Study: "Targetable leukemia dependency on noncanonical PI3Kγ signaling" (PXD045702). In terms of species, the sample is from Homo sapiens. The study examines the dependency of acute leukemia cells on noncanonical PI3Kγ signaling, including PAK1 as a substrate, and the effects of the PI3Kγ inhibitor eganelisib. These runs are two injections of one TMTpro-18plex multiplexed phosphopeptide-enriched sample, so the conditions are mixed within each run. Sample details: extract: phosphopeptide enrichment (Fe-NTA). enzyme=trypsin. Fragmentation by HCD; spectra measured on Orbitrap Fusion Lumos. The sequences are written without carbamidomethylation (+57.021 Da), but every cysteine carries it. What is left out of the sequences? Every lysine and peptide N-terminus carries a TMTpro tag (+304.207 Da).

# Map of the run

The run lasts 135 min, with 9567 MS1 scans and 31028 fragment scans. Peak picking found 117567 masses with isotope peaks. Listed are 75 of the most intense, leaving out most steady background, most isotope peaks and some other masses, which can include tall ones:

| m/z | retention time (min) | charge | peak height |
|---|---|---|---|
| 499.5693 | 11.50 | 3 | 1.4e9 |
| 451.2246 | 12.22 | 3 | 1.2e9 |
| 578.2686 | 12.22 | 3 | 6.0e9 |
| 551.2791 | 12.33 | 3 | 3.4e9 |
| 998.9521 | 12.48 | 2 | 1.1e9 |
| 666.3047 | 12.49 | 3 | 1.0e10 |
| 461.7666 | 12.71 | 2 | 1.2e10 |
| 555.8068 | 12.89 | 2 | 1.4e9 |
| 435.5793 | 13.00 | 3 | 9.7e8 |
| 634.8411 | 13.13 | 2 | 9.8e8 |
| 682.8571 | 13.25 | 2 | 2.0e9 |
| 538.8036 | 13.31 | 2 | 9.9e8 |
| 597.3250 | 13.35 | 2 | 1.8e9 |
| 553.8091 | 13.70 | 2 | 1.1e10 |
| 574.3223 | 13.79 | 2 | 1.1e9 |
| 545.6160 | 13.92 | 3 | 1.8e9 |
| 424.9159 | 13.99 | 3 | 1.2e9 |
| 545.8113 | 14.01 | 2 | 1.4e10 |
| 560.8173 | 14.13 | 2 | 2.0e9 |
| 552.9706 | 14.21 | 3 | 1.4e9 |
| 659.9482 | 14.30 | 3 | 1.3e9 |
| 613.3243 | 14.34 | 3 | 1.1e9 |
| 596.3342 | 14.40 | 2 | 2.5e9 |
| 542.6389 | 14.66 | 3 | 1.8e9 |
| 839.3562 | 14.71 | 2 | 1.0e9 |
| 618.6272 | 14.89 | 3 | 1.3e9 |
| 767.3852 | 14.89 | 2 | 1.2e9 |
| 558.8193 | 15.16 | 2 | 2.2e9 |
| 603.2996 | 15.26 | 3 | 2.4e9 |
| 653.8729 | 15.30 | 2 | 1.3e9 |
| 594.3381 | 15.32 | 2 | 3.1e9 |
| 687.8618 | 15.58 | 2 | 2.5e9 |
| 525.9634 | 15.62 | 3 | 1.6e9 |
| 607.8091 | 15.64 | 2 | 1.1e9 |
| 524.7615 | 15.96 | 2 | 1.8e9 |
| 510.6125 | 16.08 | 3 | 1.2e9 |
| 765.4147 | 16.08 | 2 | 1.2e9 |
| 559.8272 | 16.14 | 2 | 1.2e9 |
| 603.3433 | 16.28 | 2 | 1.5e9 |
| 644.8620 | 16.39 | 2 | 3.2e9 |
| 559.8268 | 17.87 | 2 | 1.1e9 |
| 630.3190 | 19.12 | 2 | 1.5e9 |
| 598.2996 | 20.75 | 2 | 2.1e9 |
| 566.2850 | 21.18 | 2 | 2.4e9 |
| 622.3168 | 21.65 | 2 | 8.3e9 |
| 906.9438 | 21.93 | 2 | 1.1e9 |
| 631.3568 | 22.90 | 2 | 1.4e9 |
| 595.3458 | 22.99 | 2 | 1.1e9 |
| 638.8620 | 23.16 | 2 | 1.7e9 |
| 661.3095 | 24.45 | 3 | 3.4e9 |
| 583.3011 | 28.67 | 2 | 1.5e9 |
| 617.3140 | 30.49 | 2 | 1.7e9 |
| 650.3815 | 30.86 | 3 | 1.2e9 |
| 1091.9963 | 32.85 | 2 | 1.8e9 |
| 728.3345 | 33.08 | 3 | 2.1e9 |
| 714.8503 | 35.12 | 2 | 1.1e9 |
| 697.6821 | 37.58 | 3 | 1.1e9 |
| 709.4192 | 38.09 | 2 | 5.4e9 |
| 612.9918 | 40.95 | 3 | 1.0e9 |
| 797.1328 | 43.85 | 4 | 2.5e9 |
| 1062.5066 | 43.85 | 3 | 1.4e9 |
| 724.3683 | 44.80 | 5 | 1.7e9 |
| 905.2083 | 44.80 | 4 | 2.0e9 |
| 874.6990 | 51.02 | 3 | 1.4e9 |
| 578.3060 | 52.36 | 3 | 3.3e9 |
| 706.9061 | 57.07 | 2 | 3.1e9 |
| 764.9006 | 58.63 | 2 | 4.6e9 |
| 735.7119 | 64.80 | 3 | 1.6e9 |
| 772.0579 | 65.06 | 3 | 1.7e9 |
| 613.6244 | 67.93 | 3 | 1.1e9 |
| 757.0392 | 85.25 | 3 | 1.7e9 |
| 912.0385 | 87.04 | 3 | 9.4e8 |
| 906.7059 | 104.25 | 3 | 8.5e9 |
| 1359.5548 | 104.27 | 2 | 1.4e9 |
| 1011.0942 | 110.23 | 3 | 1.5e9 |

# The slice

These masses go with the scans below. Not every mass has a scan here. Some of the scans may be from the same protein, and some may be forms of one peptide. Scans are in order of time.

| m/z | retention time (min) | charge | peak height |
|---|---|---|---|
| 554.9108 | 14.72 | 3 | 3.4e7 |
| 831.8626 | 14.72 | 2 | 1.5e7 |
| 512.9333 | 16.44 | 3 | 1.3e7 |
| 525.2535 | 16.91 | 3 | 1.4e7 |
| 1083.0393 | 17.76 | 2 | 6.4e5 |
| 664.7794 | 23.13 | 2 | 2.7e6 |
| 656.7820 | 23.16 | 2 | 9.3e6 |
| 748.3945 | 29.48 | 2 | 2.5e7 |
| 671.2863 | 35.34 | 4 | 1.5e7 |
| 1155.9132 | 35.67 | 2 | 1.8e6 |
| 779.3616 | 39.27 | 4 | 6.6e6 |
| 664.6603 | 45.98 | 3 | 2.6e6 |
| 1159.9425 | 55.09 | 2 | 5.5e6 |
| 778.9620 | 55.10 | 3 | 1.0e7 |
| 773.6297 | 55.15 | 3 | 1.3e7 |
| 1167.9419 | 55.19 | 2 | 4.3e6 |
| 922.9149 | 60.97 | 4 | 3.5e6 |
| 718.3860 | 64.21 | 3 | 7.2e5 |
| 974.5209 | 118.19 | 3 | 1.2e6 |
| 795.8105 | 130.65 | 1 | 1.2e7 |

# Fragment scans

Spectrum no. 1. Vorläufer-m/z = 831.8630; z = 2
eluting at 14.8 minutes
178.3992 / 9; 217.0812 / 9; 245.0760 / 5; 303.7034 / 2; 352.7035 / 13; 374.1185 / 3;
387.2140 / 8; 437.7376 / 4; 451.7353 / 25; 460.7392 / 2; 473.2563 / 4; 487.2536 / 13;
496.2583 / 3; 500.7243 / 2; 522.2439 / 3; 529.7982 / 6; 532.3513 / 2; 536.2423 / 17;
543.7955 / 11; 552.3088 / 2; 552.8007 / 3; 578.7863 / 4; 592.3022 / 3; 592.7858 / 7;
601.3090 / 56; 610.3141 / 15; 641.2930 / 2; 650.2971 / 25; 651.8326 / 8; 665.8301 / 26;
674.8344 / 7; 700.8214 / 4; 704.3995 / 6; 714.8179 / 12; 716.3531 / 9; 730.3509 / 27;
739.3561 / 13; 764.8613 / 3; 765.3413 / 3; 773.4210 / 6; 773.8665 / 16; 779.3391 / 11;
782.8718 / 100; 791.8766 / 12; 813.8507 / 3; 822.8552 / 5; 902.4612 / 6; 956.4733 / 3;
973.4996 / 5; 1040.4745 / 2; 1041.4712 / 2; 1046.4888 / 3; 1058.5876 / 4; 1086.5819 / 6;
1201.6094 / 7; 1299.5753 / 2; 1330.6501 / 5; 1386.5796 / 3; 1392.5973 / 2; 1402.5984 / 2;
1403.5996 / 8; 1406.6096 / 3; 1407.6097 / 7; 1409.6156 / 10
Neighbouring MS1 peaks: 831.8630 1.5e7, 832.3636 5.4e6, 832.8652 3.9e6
Potential peptides:
1. ARGDS[+79.9663]EALDEES (99%)
Source protein: Hepatoma-derived growth factor-related protein 2 (HDGFL2, Q7Z4V5)
Peak assignments: b2 at 532.3513; b4 at 704.3995; b6(2+) at 500.7243; b7(2+) at 536.2423; b8(2+) at 592.7858; b9 at 1299.5753; b9(2+) at 650.2971; b10(2+) at 714.8179; b11(2+) at 779.3391; y2-H2O at 217.0812; b5-H3PO4 at 773.4210; b6-H3PO4 at 902.4612; b6-H3PO4(2+) at 451.7353; b7-H3PO4 at 973.4996; b7-H3PO4(2+) at 487.2536; b8-H3PO4 at 1086.5819; b8-H3PO4(2+) at 543.7955; b9-H3PO4 at 1201.6094; b9-H3PO4(2+) at 601.3090; b9-H2O(2+) at 641.2930; b10-H3PO4 at 1330.6501; b10-H3PO4(2+) at 665.8301; b11-H3PO4(2+) at 730.3509; parent-H3PO4(2+) at 782.8718; parent-H2O(2+) at 822.8552; internal-DE at 245.0760; internal-DEE at 374.1185

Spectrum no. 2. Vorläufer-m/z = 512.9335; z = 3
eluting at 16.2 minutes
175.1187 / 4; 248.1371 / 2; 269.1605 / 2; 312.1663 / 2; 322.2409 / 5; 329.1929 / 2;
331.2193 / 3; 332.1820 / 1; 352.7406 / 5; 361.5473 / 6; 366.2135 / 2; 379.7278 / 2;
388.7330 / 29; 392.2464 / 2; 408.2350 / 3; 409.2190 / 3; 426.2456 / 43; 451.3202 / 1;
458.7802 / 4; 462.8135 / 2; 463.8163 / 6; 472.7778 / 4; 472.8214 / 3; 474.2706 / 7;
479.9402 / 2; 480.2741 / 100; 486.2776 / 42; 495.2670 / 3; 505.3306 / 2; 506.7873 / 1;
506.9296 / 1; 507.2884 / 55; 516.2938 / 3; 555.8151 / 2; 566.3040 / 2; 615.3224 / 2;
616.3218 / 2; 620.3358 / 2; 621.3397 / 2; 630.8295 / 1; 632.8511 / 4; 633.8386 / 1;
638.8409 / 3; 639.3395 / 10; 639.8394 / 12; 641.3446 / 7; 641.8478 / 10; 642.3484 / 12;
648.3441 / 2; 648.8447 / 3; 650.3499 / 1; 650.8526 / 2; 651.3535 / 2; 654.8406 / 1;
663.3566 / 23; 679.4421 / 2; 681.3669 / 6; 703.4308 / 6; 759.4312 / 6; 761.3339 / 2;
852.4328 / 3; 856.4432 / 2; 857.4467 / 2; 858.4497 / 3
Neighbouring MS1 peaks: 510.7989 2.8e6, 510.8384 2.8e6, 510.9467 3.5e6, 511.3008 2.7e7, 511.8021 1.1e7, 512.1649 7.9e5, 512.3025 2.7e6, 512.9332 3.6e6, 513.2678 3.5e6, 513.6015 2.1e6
Potential peptides:
1. SLRDPAS[+79.9663]PPGR (99%)
Source protein: DENN domain-containing protein 4B (DENND4B, O75064)
Peak assignments: y1 at 175.1187; y3 at 329.1929; y4 at 426.2456; y7 at 761.3339; b1 at 392.2464; b2 at 505.3306; b3(2+) at 331.2193; b4(2+) at 388.7330; b6(2+) at 472.7778; y3-NH3 at 312.1663; y4-H2O at 408.2350; y4-NH3 at 409.2190; y5-H3PO4 at 495.2670; y5-H3PO4(2+) at 248.1371; y6-H3PO4 at 566.3040; y7-H3PO4 at 663.3566; y7-H3PO4(2+) at 332.1820; b4-NH3 at 759.4312; b4-H2O(2+) at 379.7278; b7-H3PO4(2+) at 507.2884; b8-H3PO4(2+) at 555.8151; b10-H3PO4(2+) at 632.8511; parent-H3PO4(3+) at 480.2741; parent-H2O(3+) at 506.9296

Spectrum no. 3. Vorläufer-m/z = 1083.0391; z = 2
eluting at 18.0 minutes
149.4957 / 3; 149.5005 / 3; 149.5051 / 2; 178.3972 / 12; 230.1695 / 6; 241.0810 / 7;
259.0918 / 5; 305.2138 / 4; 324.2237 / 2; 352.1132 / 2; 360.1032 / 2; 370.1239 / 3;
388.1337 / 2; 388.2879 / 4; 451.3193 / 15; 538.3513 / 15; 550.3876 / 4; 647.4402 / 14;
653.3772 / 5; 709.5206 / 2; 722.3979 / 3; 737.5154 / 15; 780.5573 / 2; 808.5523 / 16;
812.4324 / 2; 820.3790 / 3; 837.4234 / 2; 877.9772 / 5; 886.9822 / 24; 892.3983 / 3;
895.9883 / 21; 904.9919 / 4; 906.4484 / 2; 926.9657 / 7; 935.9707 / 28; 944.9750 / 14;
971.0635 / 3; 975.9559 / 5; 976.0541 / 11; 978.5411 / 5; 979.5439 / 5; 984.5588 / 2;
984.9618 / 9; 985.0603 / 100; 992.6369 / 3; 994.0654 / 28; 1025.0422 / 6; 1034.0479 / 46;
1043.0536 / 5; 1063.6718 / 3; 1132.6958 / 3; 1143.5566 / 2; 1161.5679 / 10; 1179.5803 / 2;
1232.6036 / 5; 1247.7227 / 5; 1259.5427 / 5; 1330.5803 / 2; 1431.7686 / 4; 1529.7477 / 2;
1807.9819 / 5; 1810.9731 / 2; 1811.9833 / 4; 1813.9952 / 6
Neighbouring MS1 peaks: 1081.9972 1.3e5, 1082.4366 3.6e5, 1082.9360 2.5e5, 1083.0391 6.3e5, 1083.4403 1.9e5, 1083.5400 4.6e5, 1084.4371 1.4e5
Potential peptides:
1. KAPSAS[+79.9663]DS[+79.9663]DSK (99%)
Source protein: Hepatoma-derived growth factor-related protein 2 (HDGFL2, Q7Z4V5)
Peak assignments: y1 at 451.3193; y2 at 538.3513; y3 at 653.3772; y4 at 820.3790; b1 at 737.5154; b2 at 808.5523; b4 at 992.6369; b5 at 1063.6718; y4-H3PO4 at 722.3979; y5-H3PO4 at 837.4234; y9-H3PO4 at 1259.5427; y10-H3PO4 at 1330.5803; b6-H3PO4 at 1132.6958; b7-H3PO4 at 1247.7227; b9-H3PO4 at 1529.7477; a1 at 709.5206; a2 at 780.5573; parent-H3PO4(2+) at 1034.0479; cleaved tag at 305.2138

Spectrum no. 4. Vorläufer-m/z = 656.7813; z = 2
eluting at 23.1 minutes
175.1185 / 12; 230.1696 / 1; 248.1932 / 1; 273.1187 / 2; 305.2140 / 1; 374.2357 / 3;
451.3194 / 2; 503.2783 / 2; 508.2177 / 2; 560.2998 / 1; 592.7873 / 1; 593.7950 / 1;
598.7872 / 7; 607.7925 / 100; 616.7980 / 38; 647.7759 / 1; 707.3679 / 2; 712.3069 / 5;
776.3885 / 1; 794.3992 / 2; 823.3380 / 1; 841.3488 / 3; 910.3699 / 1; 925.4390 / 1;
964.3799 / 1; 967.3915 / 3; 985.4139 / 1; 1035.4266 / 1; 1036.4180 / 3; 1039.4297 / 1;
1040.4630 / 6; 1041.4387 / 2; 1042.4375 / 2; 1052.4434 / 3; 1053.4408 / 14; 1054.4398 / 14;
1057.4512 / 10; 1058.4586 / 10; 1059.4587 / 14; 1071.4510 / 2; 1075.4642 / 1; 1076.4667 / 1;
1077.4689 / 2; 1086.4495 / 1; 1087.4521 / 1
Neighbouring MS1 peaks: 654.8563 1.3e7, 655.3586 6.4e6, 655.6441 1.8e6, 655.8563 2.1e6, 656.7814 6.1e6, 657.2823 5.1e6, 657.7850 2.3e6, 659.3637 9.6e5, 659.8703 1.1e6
Potential peptides:
1. S[+79.9663]EGFSMDR (99%)
Source protein: Hepatoma-derived growth factor-related protein 2 (HDGFL2, Q7Z4V5)
Peak assignments: y1 at 175.1185; y4 at 508.2177; y6 at 712.3069; y7 at 841.3488; y2-NH3 at 273.1187; y7-H2O at 823.3380; b2-H3PO4 at 503.2783; b3-H3PO4 at 560.2998; b4-H3PO4 at 707.3679; b5-H3PO4 at 794.3992; b6-H3PO4 at 925.4390; b7-H3PO4 at 1040.4630; parent-H3PO4(2+) at 607.7925; parent-H2O(2+) at 647.7759; cleaved tag at 305.2140

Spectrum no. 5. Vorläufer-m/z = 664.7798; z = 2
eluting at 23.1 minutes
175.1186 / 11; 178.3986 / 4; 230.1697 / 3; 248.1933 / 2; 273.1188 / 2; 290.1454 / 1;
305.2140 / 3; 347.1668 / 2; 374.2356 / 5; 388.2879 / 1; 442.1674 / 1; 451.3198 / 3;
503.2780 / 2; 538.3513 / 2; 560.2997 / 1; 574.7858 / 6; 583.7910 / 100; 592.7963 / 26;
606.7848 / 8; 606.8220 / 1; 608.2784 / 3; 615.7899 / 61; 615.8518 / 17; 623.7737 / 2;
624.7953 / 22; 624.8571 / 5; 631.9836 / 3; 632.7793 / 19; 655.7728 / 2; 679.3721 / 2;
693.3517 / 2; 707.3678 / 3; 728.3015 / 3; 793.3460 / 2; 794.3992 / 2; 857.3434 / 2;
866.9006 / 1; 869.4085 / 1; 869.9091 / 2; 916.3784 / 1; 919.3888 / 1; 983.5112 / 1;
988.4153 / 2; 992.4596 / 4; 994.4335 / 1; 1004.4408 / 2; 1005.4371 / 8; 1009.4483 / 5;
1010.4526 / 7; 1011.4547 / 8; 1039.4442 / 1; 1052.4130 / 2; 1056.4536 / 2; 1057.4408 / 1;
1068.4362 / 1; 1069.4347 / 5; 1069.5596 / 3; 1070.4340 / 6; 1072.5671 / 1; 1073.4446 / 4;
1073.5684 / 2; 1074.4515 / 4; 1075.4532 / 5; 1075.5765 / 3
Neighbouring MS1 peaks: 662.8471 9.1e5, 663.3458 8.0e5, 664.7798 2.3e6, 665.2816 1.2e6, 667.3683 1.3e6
Relative to scan 4, the neutral mass is about 16.00 Da heavier. The peaks in common include that scan's y1. Moved by the same mass: scan 4's y6 to 728.3015, y7 to 857.3434.
Potential peptides:
1. S[+79.9663]EGFSM[+15.9949]DR (99%)
Source protein: Hepatoma-derived growth factor-related protein 2 (HDGFL2, Q7Z4V5)
Peak assignments: y1 at 175.1186; y2 at 290.1454; y6 at 728.3015; y7 at 857.3434; y2-NH3 at 273.1188; y7-CH4SO at 793.3460; b2-H3PO4 at 503.2780; b3-H3PO4 at 560.2997; b4-H3PO4 at 707.3678; b5-H3PO4 at 794.3992; b7-H3PO4 at 1056.4536; parent-H3PO4(2+) at 615.7899; parent-CH4SO(2+) at 632.7793; parent-H2O(2+) at 655.7728; cleaved tag at 305.2140

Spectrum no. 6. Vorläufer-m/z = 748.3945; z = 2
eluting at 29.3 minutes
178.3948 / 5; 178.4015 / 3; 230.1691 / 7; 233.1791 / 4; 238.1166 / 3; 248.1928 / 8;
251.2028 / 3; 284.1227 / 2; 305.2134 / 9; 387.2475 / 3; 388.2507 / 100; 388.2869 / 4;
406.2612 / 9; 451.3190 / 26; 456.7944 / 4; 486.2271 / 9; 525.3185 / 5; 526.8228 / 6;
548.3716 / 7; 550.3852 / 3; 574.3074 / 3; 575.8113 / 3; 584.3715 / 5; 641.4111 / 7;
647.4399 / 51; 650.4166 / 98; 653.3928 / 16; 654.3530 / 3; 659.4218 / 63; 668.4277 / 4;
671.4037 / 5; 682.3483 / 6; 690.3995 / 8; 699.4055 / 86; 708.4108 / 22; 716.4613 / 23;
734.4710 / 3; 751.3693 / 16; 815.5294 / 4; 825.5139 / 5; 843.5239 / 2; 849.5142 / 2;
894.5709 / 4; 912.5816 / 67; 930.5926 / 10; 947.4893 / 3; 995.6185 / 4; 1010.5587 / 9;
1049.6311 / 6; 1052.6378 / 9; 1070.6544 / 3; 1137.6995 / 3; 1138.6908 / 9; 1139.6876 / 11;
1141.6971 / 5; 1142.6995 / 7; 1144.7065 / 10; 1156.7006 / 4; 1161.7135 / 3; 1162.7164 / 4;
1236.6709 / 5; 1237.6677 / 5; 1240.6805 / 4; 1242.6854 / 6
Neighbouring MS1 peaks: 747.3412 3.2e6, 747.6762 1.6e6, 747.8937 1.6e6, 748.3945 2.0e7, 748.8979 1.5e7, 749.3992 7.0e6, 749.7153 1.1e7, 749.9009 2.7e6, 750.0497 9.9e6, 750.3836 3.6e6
Potential peptides:
1. T[+79.9663]PVS[+79.9663]PVK (99%)
Source protein: Ribosomal protein S6 kinase beta-1 (RPS6KB1, P23443) (or a close relative)
Peak assignments: y1 at 451.3190; y2 at 550.3852; y3 at 647.4399; y6 at 1010.5587; b1 at 486.2271; b3 at 682.3483; y4-H3PO4 at 716.4613; y5-H3PO4 at 815.5294; y6-H3PO4 at 912.5816; y6-H3PO4(2+) at 456.7944; b3-H3PO4 at 584.3715; b4-H3PO4 at 751.3693; b6-H3PO4 at 947.4893; a3 at 654.3530; parent-H3PO4(2+) at 699.4055; cleaved tag at 305.2134

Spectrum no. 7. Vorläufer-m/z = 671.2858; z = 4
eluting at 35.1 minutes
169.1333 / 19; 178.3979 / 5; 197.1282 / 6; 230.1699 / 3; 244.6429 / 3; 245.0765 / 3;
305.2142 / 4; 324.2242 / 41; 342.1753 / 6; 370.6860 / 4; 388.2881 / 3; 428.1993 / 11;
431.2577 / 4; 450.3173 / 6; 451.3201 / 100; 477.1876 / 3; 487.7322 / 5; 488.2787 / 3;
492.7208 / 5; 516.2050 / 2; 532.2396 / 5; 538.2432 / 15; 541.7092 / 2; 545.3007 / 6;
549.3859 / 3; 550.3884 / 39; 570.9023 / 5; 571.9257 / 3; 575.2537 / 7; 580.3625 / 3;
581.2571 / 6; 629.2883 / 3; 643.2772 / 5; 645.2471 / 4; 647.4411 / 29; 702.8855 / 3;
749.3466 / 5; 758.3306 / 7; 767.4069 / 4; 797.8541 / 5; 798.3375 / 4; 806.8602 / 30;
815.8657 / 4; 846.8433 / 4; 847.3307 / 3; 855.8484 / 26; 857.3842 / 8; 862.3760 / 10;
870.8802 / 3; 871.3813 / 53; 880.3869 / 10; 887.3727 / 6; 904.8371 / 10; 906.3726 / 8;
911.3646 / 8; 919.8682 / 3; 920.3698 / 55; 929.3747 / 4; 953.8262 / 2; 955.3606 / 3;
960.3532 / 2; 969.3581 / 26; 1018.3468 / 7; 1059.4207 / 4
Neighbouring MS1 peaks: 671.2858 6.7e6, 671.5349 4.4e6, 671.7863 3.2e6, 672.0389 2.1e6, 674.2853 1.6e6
Potential peptides:
1. GS[+79.9663]GGS[+79.9663]S[+79.9663]GDELREDDEPVK (98%)
Source protein: Hepatoma-derived growth factor-related protein 2 (HDGFL2, Q7Z4V5)
Peak assignments: y1 at 451.3201; y2 at 550.3884; y3 at 647.4411; y3(2+) at 324.2242; y9(2+) at 702.8855; y10(2+) at 767.4069; b4 at 643.2772; b14(2+) at 953.8262; b15(2+) at 1018.3468; b2-H3PO4 at 431.2577; b3-H3PO4 at 488.2787; b4-H3PO4 at 545.3007; b13-H3PO4(2+) at 847.3307; b14-H3PO4(2+) at 904.8371; b15-H3PO4(2+) at 969.3581; internal-PV-CO at 169.1333; internal-PV at 197.1282; internal-DE at 245.0765; internal-REDD at 516.2050; cleaved tag at 305.2142

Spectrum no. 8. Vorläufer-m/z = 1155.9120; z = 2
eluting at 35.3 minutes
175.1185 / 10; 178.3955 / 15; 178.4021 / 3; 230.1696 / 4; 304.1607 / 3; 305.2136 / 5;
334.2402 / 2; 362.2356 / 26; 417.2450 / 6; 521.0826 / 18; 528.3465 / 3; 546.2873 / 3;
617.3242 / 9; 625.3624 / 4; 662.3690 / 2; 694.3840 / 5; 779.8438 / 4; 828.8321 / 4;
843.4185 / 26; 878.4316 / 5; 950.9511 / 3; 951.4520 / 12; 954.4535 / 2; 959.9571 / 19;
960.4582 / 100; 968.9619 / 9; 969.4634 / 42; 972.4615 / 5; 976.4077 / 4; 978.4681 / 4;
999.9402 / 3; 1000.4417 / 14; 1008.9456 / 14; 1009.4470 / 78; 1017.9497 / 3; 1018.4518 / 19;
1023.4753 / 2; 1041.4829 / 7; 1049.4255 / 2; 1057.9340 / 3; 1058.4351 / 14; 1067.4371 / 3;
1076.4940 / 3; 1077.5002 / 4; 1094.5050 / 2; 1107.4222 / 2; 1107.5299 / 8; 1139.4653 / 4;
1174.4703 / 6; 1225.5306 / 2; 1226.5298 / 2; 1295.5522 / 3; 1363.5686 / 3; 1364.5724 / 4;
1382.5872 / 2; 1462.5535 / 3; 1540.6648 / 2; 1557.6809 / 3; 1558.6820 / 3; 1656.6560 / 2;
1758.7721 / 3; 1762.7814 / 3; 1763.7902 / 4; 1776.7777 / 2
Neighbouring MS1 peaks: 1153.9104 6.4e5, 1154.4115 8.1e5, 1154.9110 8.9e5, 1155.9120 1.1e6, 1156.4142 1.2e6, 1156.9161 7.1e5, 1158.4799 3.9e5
Potential peptides:
1. GPPS[+79.9663]S[+79.9663]S[+79.9663]DS[+79.9663]EPEAELER (95%)
Source protein: Hepatoma-derived growth factor-related protein 2 (HDGFL2, Q7Z4V5)
Peak assignments: y1 at 175.1185; y2 at 304.1607; y3 at 417.2450; y4 at 546.2873; y5 at 617.3242; y7 at 843.4185; y8 at 972.4615; y9 at 1139.4653; b1 at 362.2356; y8-H2O at 954.4535; y9-H3PO4 at 1041.4829; b4-H3PO4 at 625.3624; a1 at 334.2402; a3 at 528.3465; cleaved tag at 305.2136

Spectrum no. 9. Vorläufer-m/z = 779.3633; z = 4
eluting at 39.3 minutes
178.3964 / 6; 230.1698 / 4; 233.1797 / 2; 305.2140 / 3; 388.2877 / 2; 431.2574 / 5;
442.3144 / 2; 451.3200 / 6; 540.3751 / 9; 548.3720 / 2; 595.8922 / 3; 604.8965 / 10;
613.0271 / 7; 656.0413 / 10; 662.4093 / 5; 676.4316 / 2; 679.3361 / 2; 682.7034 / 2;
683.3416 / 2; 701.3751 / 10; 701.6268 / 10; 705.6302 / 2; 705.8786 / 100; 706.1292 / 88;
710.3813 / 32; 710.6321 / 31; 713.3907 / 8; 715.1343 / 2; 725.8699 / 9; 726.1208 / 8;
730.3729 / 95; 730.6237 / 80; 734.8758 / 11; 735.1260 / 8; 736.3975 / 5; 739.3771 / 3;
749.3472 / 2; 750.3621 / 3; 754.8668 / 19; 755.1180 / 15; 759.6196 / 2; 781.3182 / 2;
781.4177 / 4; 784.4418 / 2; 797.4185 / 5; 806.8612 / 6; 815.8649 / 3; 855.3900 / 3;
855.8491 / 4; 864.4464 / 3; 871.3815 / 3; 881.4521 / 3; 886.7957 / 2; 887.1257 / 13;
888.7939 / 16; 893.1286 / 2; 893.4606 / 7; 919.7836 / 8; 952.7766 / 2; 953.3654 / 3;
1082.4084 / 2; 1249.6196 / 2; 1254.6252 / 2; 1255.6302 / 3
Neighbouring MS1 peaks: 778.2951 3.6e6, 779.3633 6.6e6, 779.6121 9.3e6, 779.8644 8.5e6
Potential peptides:
1. GS[+79.9663]GGS[+79.9663]S[+79.9663]GDELREDDEPVKK (85%)
Source protein: Hepatoma-derived growth factor-related protein 2 (HDGFL2, Q7Z4V5)
Peak assignments: y1 at 451.3200; y2(2+) at 442.3144; y4(2+) at 540.3751; y5(2+) at 604.8965; y6(2+) at 662.4093; y8(2+) at 784.4418; y10(3+) at 613.0271; y11(3+) at 656.0413; y13(3+) at 713.3907; y5-H2O(2+) at 595.8922; b2-H3PO4 at 431.2574; parent-H3PO4(4+) at 754.8668; cleaved tag at 305.2140; parent-H3PO4(4+) isotope at 755.1180

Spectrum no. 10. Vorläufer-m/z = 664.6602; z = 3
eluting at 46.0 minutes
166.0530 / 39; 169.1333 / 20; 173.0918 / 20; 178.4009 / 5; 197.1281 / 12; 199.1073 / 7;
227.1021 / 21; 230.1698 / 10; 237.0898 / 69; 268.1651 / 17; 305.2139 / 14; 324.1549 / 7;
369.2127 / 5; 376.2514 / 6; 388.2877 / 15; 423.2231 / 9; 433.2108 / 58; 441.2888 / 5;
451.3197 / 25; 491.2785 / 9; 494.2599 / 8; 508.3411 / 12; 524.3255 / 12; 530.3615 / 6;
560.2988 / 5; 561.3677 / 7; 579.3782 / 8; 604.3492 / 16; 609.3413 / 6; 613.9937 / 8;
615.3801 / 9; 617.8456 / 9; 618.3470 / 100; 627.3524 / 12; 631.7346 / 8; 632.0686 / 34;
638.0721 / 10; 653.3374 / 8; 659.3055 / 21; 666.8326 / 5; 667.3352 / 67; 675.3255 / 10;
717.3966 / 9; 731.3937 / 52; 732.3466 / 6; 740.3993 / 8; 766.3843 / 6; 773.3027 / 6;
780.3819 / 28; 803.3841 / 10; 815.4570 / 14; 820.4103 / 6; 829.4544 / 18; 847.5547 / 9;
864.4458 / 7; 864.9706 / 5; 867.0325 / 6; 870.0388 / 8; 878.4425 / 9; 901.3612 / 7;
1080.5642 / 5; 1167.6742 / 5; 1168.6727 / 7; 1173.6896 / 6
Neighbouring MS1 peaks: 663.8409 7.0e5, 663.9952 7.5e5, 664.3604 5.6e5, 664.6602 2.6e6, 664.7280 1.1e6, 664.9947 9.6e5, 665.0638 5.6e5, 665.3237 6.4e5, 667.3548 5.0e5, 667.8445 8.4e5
Potential peptides:
1. ADS[+79.9663]DGAKPEPVAM[+15.9949] (99%)
Source protein: Hepatoma-derived growth factor-related protein 2 (HDGFL2, Q7Z4V5)
Peak assignments: y1 at 166.0530; y2 at 237.0898; y4 at 433.2108; y6 at 659.3055; b1 at 376.2514; b2 at 491.2785; b4 at 773.3027; b6 at 901.3612; b7(2+) at 667.3352; b9(2+) at 780.3819; b11(2+) at 878.4425; y2-CH4SO at 173.0918; y4-CH4SO at 369.2127; b3-H3PO4 at 560.2988; b4-H3PO4 at 675.3255; b5-H3PO4 at 732.3466; b6-H3PO4 at 803.3841; b7-H3PO4(2+) at 618.3470; b9-H3PO4(2+) at 731.3937; b11-H3PO4(2+) at 829.4544; b12-H3PO4(2+) at 864.9706; internal-PV-CO at 169.1333; internal-PV at 197.1281; internal-PE-CO at 199.1073; internal-PE at 227.1021; internal-PVA at 268.1651; internal-PEP at 324.1549; internal-PEPV at 423.2231; internal-PEPVA at 494.2599; internal-KP at 530.3615; internal-GAK at 561.3677; cleaved tag at 305.2139

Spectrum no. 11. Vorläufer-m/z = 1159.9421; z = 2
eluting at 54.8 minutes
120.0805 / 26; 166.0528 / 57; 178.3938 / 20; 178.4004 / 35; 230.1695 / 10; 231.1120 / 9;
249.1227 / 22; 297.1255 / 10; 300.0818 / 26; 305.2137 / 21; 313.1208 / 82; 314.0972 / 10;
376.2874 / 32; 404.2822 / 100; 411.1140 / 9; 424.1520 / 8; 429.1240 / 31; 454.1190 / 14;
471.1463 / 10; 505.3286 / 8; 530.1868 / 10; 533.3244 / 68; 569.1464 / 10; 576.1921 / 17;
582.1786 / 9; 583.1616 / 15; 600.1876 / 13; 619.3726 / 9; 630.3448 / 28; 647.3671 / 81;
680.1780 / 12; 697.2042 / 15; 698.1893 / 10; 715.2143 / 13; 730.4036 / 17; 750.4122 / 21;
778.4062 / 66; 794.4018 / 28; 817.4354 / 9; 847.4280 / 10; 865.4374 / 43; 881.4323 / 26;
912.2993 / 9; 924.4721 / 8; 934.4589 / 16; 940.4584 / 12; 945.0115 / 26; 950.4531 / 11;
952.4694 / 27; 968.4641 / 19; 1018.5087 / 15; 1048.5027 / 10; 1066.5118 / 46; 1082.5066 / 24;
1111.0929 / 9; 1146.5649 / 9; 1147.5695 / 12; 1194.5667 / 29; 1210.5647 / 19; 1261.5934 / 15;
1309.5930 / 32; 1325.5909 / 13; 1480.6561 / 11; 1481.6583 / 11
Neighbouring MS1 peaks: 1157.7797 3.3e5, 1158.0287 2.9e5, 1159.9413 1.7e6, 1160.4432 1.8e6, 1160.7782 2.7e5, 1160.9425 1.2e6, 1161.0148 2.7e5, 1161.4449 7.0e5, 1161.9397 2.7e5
Potential peptides:
1. VENMSSNQDGNDS[+79.9663]DEFM[+15.9949] (99%)
Source protein: Coiled-coil domain-containing protein 25 (CCDC25, Q86WR0)
Peak assignments: y1 at 166.0528; y2 at 313.1208; b1 at 404.2822; b2 at 533.3244; b3 at 647.3671; b4 at 778.4062; b5 at 865.4374; b6 at 952.4694; b7 at 1066.5118; b8 at 1194.5667; b9 at 1309.5930; b11 at 1480.6561; y2-CH4SO at 249.1227; y3-H2O at 424.1520; y8-H3PO4 at 912.2993; b3-NH3 at 630.3448; b5-H2O at 847.4280; b6-H2O at 934.4589; b7-H2O at 1048.5027; a1 at 376.2874; a2 at 505.3286; a3 at 619.3726; a4 at 750.4122; a6 at 924.4721; imm(F) at 120.0805; cleaved tag at 305.2137; b11 isotope at 1481.6583

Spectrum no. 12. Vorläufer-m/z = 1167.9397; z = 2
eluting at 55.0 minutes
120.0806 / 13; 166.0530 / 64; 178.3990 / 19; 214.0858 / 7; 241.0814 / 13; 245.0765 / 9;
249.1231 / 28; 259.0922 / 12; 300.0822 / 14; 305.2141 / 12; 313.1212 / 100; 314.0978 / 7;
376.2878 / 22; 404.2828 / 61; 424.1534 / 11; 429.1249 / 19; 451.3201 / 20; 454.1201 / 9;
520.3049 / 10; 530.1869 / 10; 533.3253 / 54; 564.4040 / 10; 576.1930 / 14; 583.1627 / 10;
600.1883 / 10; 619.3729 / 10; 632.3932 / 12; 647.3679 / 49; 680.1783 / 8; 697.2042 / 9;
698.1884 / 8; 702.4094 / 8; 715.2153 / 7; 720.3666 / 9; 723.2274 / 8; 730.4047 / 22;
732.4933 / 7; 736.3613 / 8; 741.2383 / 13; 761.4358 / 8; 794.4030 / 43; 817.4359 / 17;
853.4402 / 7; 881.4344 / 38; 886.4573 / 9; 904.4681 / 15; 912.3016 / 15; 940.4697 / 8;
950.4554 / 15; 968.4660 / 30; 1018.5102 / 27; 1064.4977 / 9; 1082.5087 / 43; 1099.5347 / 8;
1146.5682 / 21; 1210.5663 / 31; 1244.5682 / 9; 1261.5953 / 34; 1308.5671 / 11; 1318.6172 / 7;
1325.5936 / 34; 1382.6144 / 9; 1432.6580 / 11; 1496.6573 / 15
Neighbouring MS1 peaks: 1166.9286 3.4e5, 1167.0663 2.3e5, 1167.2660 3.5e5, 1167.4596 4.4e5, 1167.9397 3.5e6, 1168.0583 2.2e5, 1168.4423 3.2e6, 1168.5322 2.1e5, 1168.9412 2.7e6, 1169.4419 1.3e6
Against scan 11, this peptide measures about 16.00 Da heavier. The peaks in common include scan 11's b1, b2, b3, y1 and y2. Shifted by that mass: that scan's b4 to 794.4030, b5 to 881.4344, b6 to 968.4660, b7 to 1082.5087, b8 to 1210.5663.
Potential peptides:
1. VENM[+15.9949]SSNQDGNDS[+79.9663]DEFM[+15.9949] (99%)
Source protein: Coiled-coil domain-containing protein 25 (CCDC25, Q86WR0)
Peak assignments: y1 at 166.0530; y2 at 313.1212; b1 at 404.2828; b2 at 533.3253; b3 at 647.3679; b4 at 794.4030; b5 at 881.4344; b6 at 968.4660; b7 at 1082.5087; b8 at 1210.5663; b9 at 1325.5936; b10 at 1382.6144; b11 at 1496.6573; y2-CH4SO at 249.1231; y3-H2O at 424.1534; y6-H3PO4 at 741.2383; y8-H3PO4 at 912.3016; b4-CH4SO at 730.4047; b5-CH4SO at 817.4359; b6-CH4SO at 904.4681; b6-H2O at 950.4554; b7-CH4SO at 1018.5102; b7-H2O at 1064.4977; b8-CH4SO at 1146.5682; b9-CH4SO at 1261.5953; b9-NH3 at 1308.5671; b10-CH4SO at 1318.6172; b11-CH4SO at 1432.6580; a1 at 376.2878; a3 at 619.3729; a5 at 853.4402; a6 at 940.4697; internal-DE at 245.0765; imm(F) at 120.0806; cleaved tag at 305.2141

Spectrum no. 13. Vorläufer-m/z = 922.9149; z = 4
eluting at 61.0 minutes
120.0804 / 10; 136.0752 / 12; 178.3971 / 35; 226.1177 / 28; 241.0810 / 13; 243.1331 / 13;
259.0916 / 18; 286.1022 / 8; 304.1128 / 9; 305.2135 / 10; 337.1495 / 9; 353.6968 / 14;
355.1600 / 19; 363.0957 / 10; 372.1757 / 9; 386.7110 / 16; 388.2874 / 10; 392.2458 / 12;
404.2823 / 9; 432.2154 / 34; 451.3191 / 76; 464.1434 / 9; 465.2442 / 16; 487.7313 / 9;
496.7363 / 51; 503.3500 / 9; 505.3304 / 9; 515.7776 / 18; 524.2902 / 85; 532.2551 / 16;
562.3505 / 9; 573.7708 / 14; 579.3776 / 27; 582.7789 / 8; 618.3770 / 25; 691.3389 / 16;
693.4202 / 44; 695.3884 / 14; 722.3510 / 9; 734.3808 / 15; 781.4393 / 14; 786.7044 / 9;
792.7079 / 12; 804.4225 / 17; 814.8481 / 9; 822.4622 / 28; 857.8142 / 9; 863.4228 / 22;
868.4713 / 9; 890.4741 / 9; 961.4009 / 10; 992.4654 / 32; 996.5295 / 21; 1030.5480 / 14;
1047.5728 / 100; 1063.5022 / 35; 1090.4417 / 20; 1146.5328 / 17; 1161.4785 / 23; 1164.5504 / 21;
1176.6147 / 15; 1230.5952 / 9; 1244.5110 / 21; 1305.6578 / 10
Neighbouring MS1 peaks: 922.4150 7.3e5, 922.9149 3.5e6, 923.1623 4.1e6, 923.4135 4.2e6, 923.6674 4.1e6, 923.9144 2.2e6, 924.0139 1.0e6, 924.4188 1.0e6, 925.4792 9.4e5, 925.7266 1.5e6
Potential peptides:
1. SIS[+79.9663]CEEATCSDTSESILEEEPQENQK (99%)
Source protein: Unconventional prefoldin RPB5 interactor 1 (URI1, O94763)
Peak assignments: y1 at 451.3191; y2 at 579.3776; y3 at 693.4202; y4 at 822.4622; y6 at 1047.5728; y6(2+) at 524.2902; y7 at 1176.6147; y8 at 1305.6578; b1 at 392.2458; b2 at 505.3304; b5 at 961.4009; b6 at 1090.4417; b7 at 1161.4785; y2-NH3 at 562.3505; y6-NH3 at 1030.5480; y6-NH3(2+) at 515.7776; b4-H3PO4 at 734.3808; b5-H3PO4 at 863.4228; b6-H3PO4 at 992.4654; b7-H3PO4 at 1063.5022; b8-H3PO4 at 1164.5504; b8-H2O at 1244.5110; internal-PQ at 226.1177; internal-EE-H2O at 241.0810; internal-LE at 243.1331; internal-EE at 259.0916; internal-SDT-H2O at 286.1022; internal-SDT at 304.1128; internal-EPQ-H2O at 337.1495; internal-EPQ at 355.1600; internal-CSD at 363.0957; internal-LEE at 372.1757; internal-TCSD at 464.1434; cleaved tag at 305.2135

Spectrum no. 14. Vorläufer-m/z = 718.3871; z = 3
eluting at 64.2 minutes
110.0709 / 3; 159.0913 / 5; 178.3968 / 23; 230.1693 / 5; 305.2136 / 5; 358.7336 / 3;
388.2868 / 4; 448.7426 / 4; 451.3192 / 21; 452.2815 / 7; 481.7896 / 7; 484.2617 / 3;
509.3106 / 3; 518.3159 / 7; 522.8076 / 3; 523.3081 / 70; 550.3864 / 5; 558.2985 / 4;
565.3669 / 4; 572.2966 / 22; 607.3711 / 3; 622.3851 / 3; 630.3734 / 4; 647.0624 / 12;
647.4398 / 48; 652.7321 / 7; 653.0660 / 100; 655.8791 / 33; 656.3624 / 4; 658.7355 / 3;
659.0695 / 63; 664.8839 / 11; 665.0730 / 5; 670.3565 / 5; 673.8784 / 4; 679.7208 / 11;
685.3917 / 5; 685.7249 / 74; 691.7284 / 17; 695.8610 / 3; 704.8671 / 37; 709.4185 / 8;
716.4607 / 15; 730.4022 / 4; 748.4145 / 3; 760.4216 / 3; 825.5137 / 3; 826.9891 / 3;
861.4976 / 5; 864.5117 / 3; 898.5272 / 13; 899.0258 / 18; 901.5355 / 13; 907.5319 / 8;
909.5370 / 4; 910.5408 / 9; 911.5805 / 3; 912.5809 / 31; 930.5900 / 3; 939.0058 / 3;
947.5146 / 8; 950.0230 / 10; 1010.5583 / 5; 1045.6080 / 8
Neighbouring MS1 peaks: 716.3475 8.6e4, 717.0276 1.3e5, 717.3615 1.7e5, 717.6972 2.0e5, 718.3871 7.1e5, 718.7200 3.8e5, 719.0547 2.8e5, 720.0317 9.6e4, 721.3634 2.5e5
Against scan 6, this peptide measures about 657.37 Da heavier. The peaks in common include scan 6's y1, y2, y3 and y6.
Potential peptides:
1. FIGSPRT[+79.9663]PVS[+79.9663]PVK (99%)
Source protein: Ribosomal protein S6 kinase beta-1 (RPS6KB1, P23443)
Peak assignments: y1 at 451.3192; y2 at 550.3864; y3 at 647.4398; y6 at 1010.5583; b1 at 452.2815; b2 at 565.3669; b3 at 622.3851; b4 at 709.4185; b6(2+) at 481.7896; b7(2+) at 572.2966; b9(2+) at 670.3565; y4-H3PO4 at 716.4607; y4-H3PO4(2+) at 358.7336; y5-NH3(2+) at 448.7426; y6-H3PO4 at 912.5809; y9-H3PO4(2+) at 673.8784; b7-H3PO4 at 1045.6080; b7-H3PO4(2+) at 523.3081; b10-H3PO4(2+) at 704.8671; parent-H3PO4(3+) at 685.7249; cleaved tag at 305.2136

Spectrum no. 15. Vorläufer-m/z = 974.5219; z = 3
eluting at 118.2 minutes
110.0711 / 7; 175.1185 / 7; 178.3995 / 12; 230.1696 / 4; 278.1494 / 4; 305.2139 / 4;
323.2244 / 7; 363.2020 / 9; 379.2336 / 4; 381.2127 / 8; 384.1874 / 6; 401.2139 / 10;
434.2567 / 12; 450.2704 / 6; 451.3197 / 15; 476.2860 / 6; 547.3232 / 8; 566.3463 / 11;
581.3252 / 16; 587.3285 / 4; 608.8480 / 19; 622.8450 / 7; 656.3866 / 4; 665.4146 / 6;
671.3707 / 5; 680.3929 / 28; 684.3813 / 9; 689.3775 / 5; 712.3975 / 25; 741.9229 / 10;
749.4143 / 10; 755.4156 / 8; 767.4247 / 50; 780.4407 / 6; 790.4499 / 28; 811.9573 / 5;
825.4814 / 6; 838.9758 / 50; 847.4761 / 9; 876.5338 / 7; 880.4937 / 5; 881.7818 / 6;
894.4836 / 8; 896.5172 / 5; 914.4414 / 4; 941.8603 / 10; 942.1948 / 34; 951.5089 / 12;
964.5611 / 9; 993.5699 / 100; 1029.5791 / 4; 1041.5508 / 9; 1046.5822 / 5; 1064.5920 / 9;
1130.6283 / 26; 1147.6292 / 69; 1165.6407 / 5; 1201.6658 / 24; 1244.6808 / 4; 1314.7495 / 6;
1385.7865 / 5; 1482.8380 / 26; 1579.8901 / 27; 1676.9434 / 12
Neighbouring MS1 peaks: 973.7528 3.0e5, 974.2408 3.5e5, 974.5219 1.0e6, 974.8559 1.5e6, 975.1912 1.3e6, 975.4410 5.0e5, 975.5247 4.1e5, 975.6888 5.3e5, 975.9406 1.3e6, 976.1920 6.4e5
Potential peptides:
1. EFVSPSLT[+79.9663]PPPAIAHPALPTIPER (99%)
Source protein: Unconventional prefoldin RPB5 interactor 1 (URI1, O94763)
Peak assignments: y1 at 175.1185; y3 at 401.2139; y6 at 712.3975; y7 at 825.4814; y8 at 896.5172; y9 at 993.5699; y10 at 1130.6283; y11 at 1201.6658; y12 at 1314.7495; y13 at 1385.7865; y14 at 1482.8380; y14(2+) at 741.9229; y15 at 1579.8901; y15(2+) at 790.4499; y16 at 1676.9434; y16(2+) at 838.9758; b1 at 434.2567; b2 at 581.3252; b3 at 680.3929; b4 at 767.4247; b6 at 951.5089; b7 at 1064.5920; y3-NH3 at 384.1874; y17-H3PO4(2+) at 880.4937; b4-H2O at 749.4143; b7-H2O at 1046.5822; b8-H3PO4 at 1147.6292; b9-H3PO4 at 1244.6808; parent-H3PO4(3+) at 941.8603; internal-PPPA at 363.2020; internal-PPAI at 379.2336; internal-PPAIA at 450.2704; internal-PPPAI at 476.2860; internal-PPPAIA at 547.3232; internal-PPAIAH at 587.3285; imm(H) at 110.0711; cleaved tag at 305.2139

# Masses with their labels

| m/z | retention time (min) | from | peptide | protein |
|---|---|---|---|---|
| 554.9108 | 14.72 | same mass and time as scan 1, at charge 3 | ARGDS[+79.9663]EALDEES | HDGFL2 |
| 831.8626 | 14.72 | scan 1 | ARGDS[+79.9663]EALDEES | HDGFL2 |
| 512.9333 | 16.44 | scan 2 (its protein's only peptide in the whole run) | SLRDPAS[+79.9663]PPGR | DENND4B (rests on one peptide) |
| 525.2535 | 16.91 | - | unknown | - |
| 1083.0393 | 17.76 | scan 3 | KAPSAS[+79.9663]DS[+79.9663]DSK | HDGFL2 |
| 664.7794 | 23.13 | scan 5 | S[+79.9663]EGFSM[+15.9949]DR | HDGFL2 |
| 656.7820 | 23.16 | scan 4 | S[+79.9663]EGFSMDR | HDGFL2 |
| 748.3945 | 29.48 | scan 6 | T[+79.9663]PVS[+79.9663]PVK | RPS6KB1 (or a close relative) |
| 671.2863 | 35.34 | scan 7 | GS[+79.9663]GGS[+79.9663]S[+79.9663]GDELREDDEPVK | HDGFL2 |
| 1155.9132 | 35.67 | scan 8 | GPPS[+79.9663]S[+79.9663]S[+79.9663]DS[+79.9663]EPEAELER | HDGFL2 |
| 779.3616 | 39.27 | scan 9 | GS[+79.9663]GGS[+79.9663]S[+79.9663]GDELREDDEPVKK | HDGFL2 |
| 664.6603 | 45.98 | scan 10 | ADS[+79.9663]DGAKPEPVAM[+15.9949] | HDGFL2 |
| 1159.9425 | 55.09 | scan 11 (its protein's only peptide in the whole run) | VENMSSNQDGNDS[+79.9663]DEFM[+15.9949] | CCDC25 (rests on one peptide) |
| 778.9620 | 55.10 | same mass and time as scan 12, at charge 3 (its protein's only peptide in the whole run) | VENM[+15.9949]SSNQDGNDS[+79.9663]DEFM[+15.9949] | CCDC25 (rests on one peptide) |
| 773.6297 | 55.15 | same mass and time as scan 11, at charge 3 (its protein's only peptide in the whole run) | VENMSSNQDGNDS[+79.9663]DEFM[+15.9949] | CCDC25 (rests on one peptide) |
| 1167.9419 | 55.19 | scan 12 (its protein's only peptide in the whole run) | VENM[+15.9949]SSNQDGNDS[+79.9663]DEFM[+15.9949] | CCDC25 (rests on one peptide) |
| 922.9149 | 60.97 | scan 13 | SIS[+79.9663]CEEATCSDTSESILEEEPQENQK | URI1 |
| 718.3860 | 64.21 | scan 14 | FIGSPRT[+79.9663]PVS[+79.9663]PVK | RPS6KB1 |
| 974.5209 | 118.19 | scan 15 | EFVSPSLT[+79.9663]PPPAIAHPALPTIPER | URI1 |
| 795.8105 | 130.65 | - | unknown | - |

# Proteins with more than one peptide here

- Scans 1, 3, 4, 5, 7, 8, 9 and 10: 7 peptides of Hepatoma-derived growth factor-related protein 2 (HDGFL2, Q7Z4V5). These scans cover residues 227-250, 365-383, 392-407, 454-461 and 660-671 of its 671 residues.
- Scans 6 and 14: 2 peptides of Ribosomal protein S6 kinase beta-1 (RPS6KB1, P23443). These scans cover residues 438-450 of its 525 residues. 1 of the peptides could also come from a close relative.
- Scans 13 and 15: 2 peptides of Unconventional prefoldin RPB5 interactor 1 (URI1, O94763). These scans cover residues 440-465 and 485-508 of its 535 residues.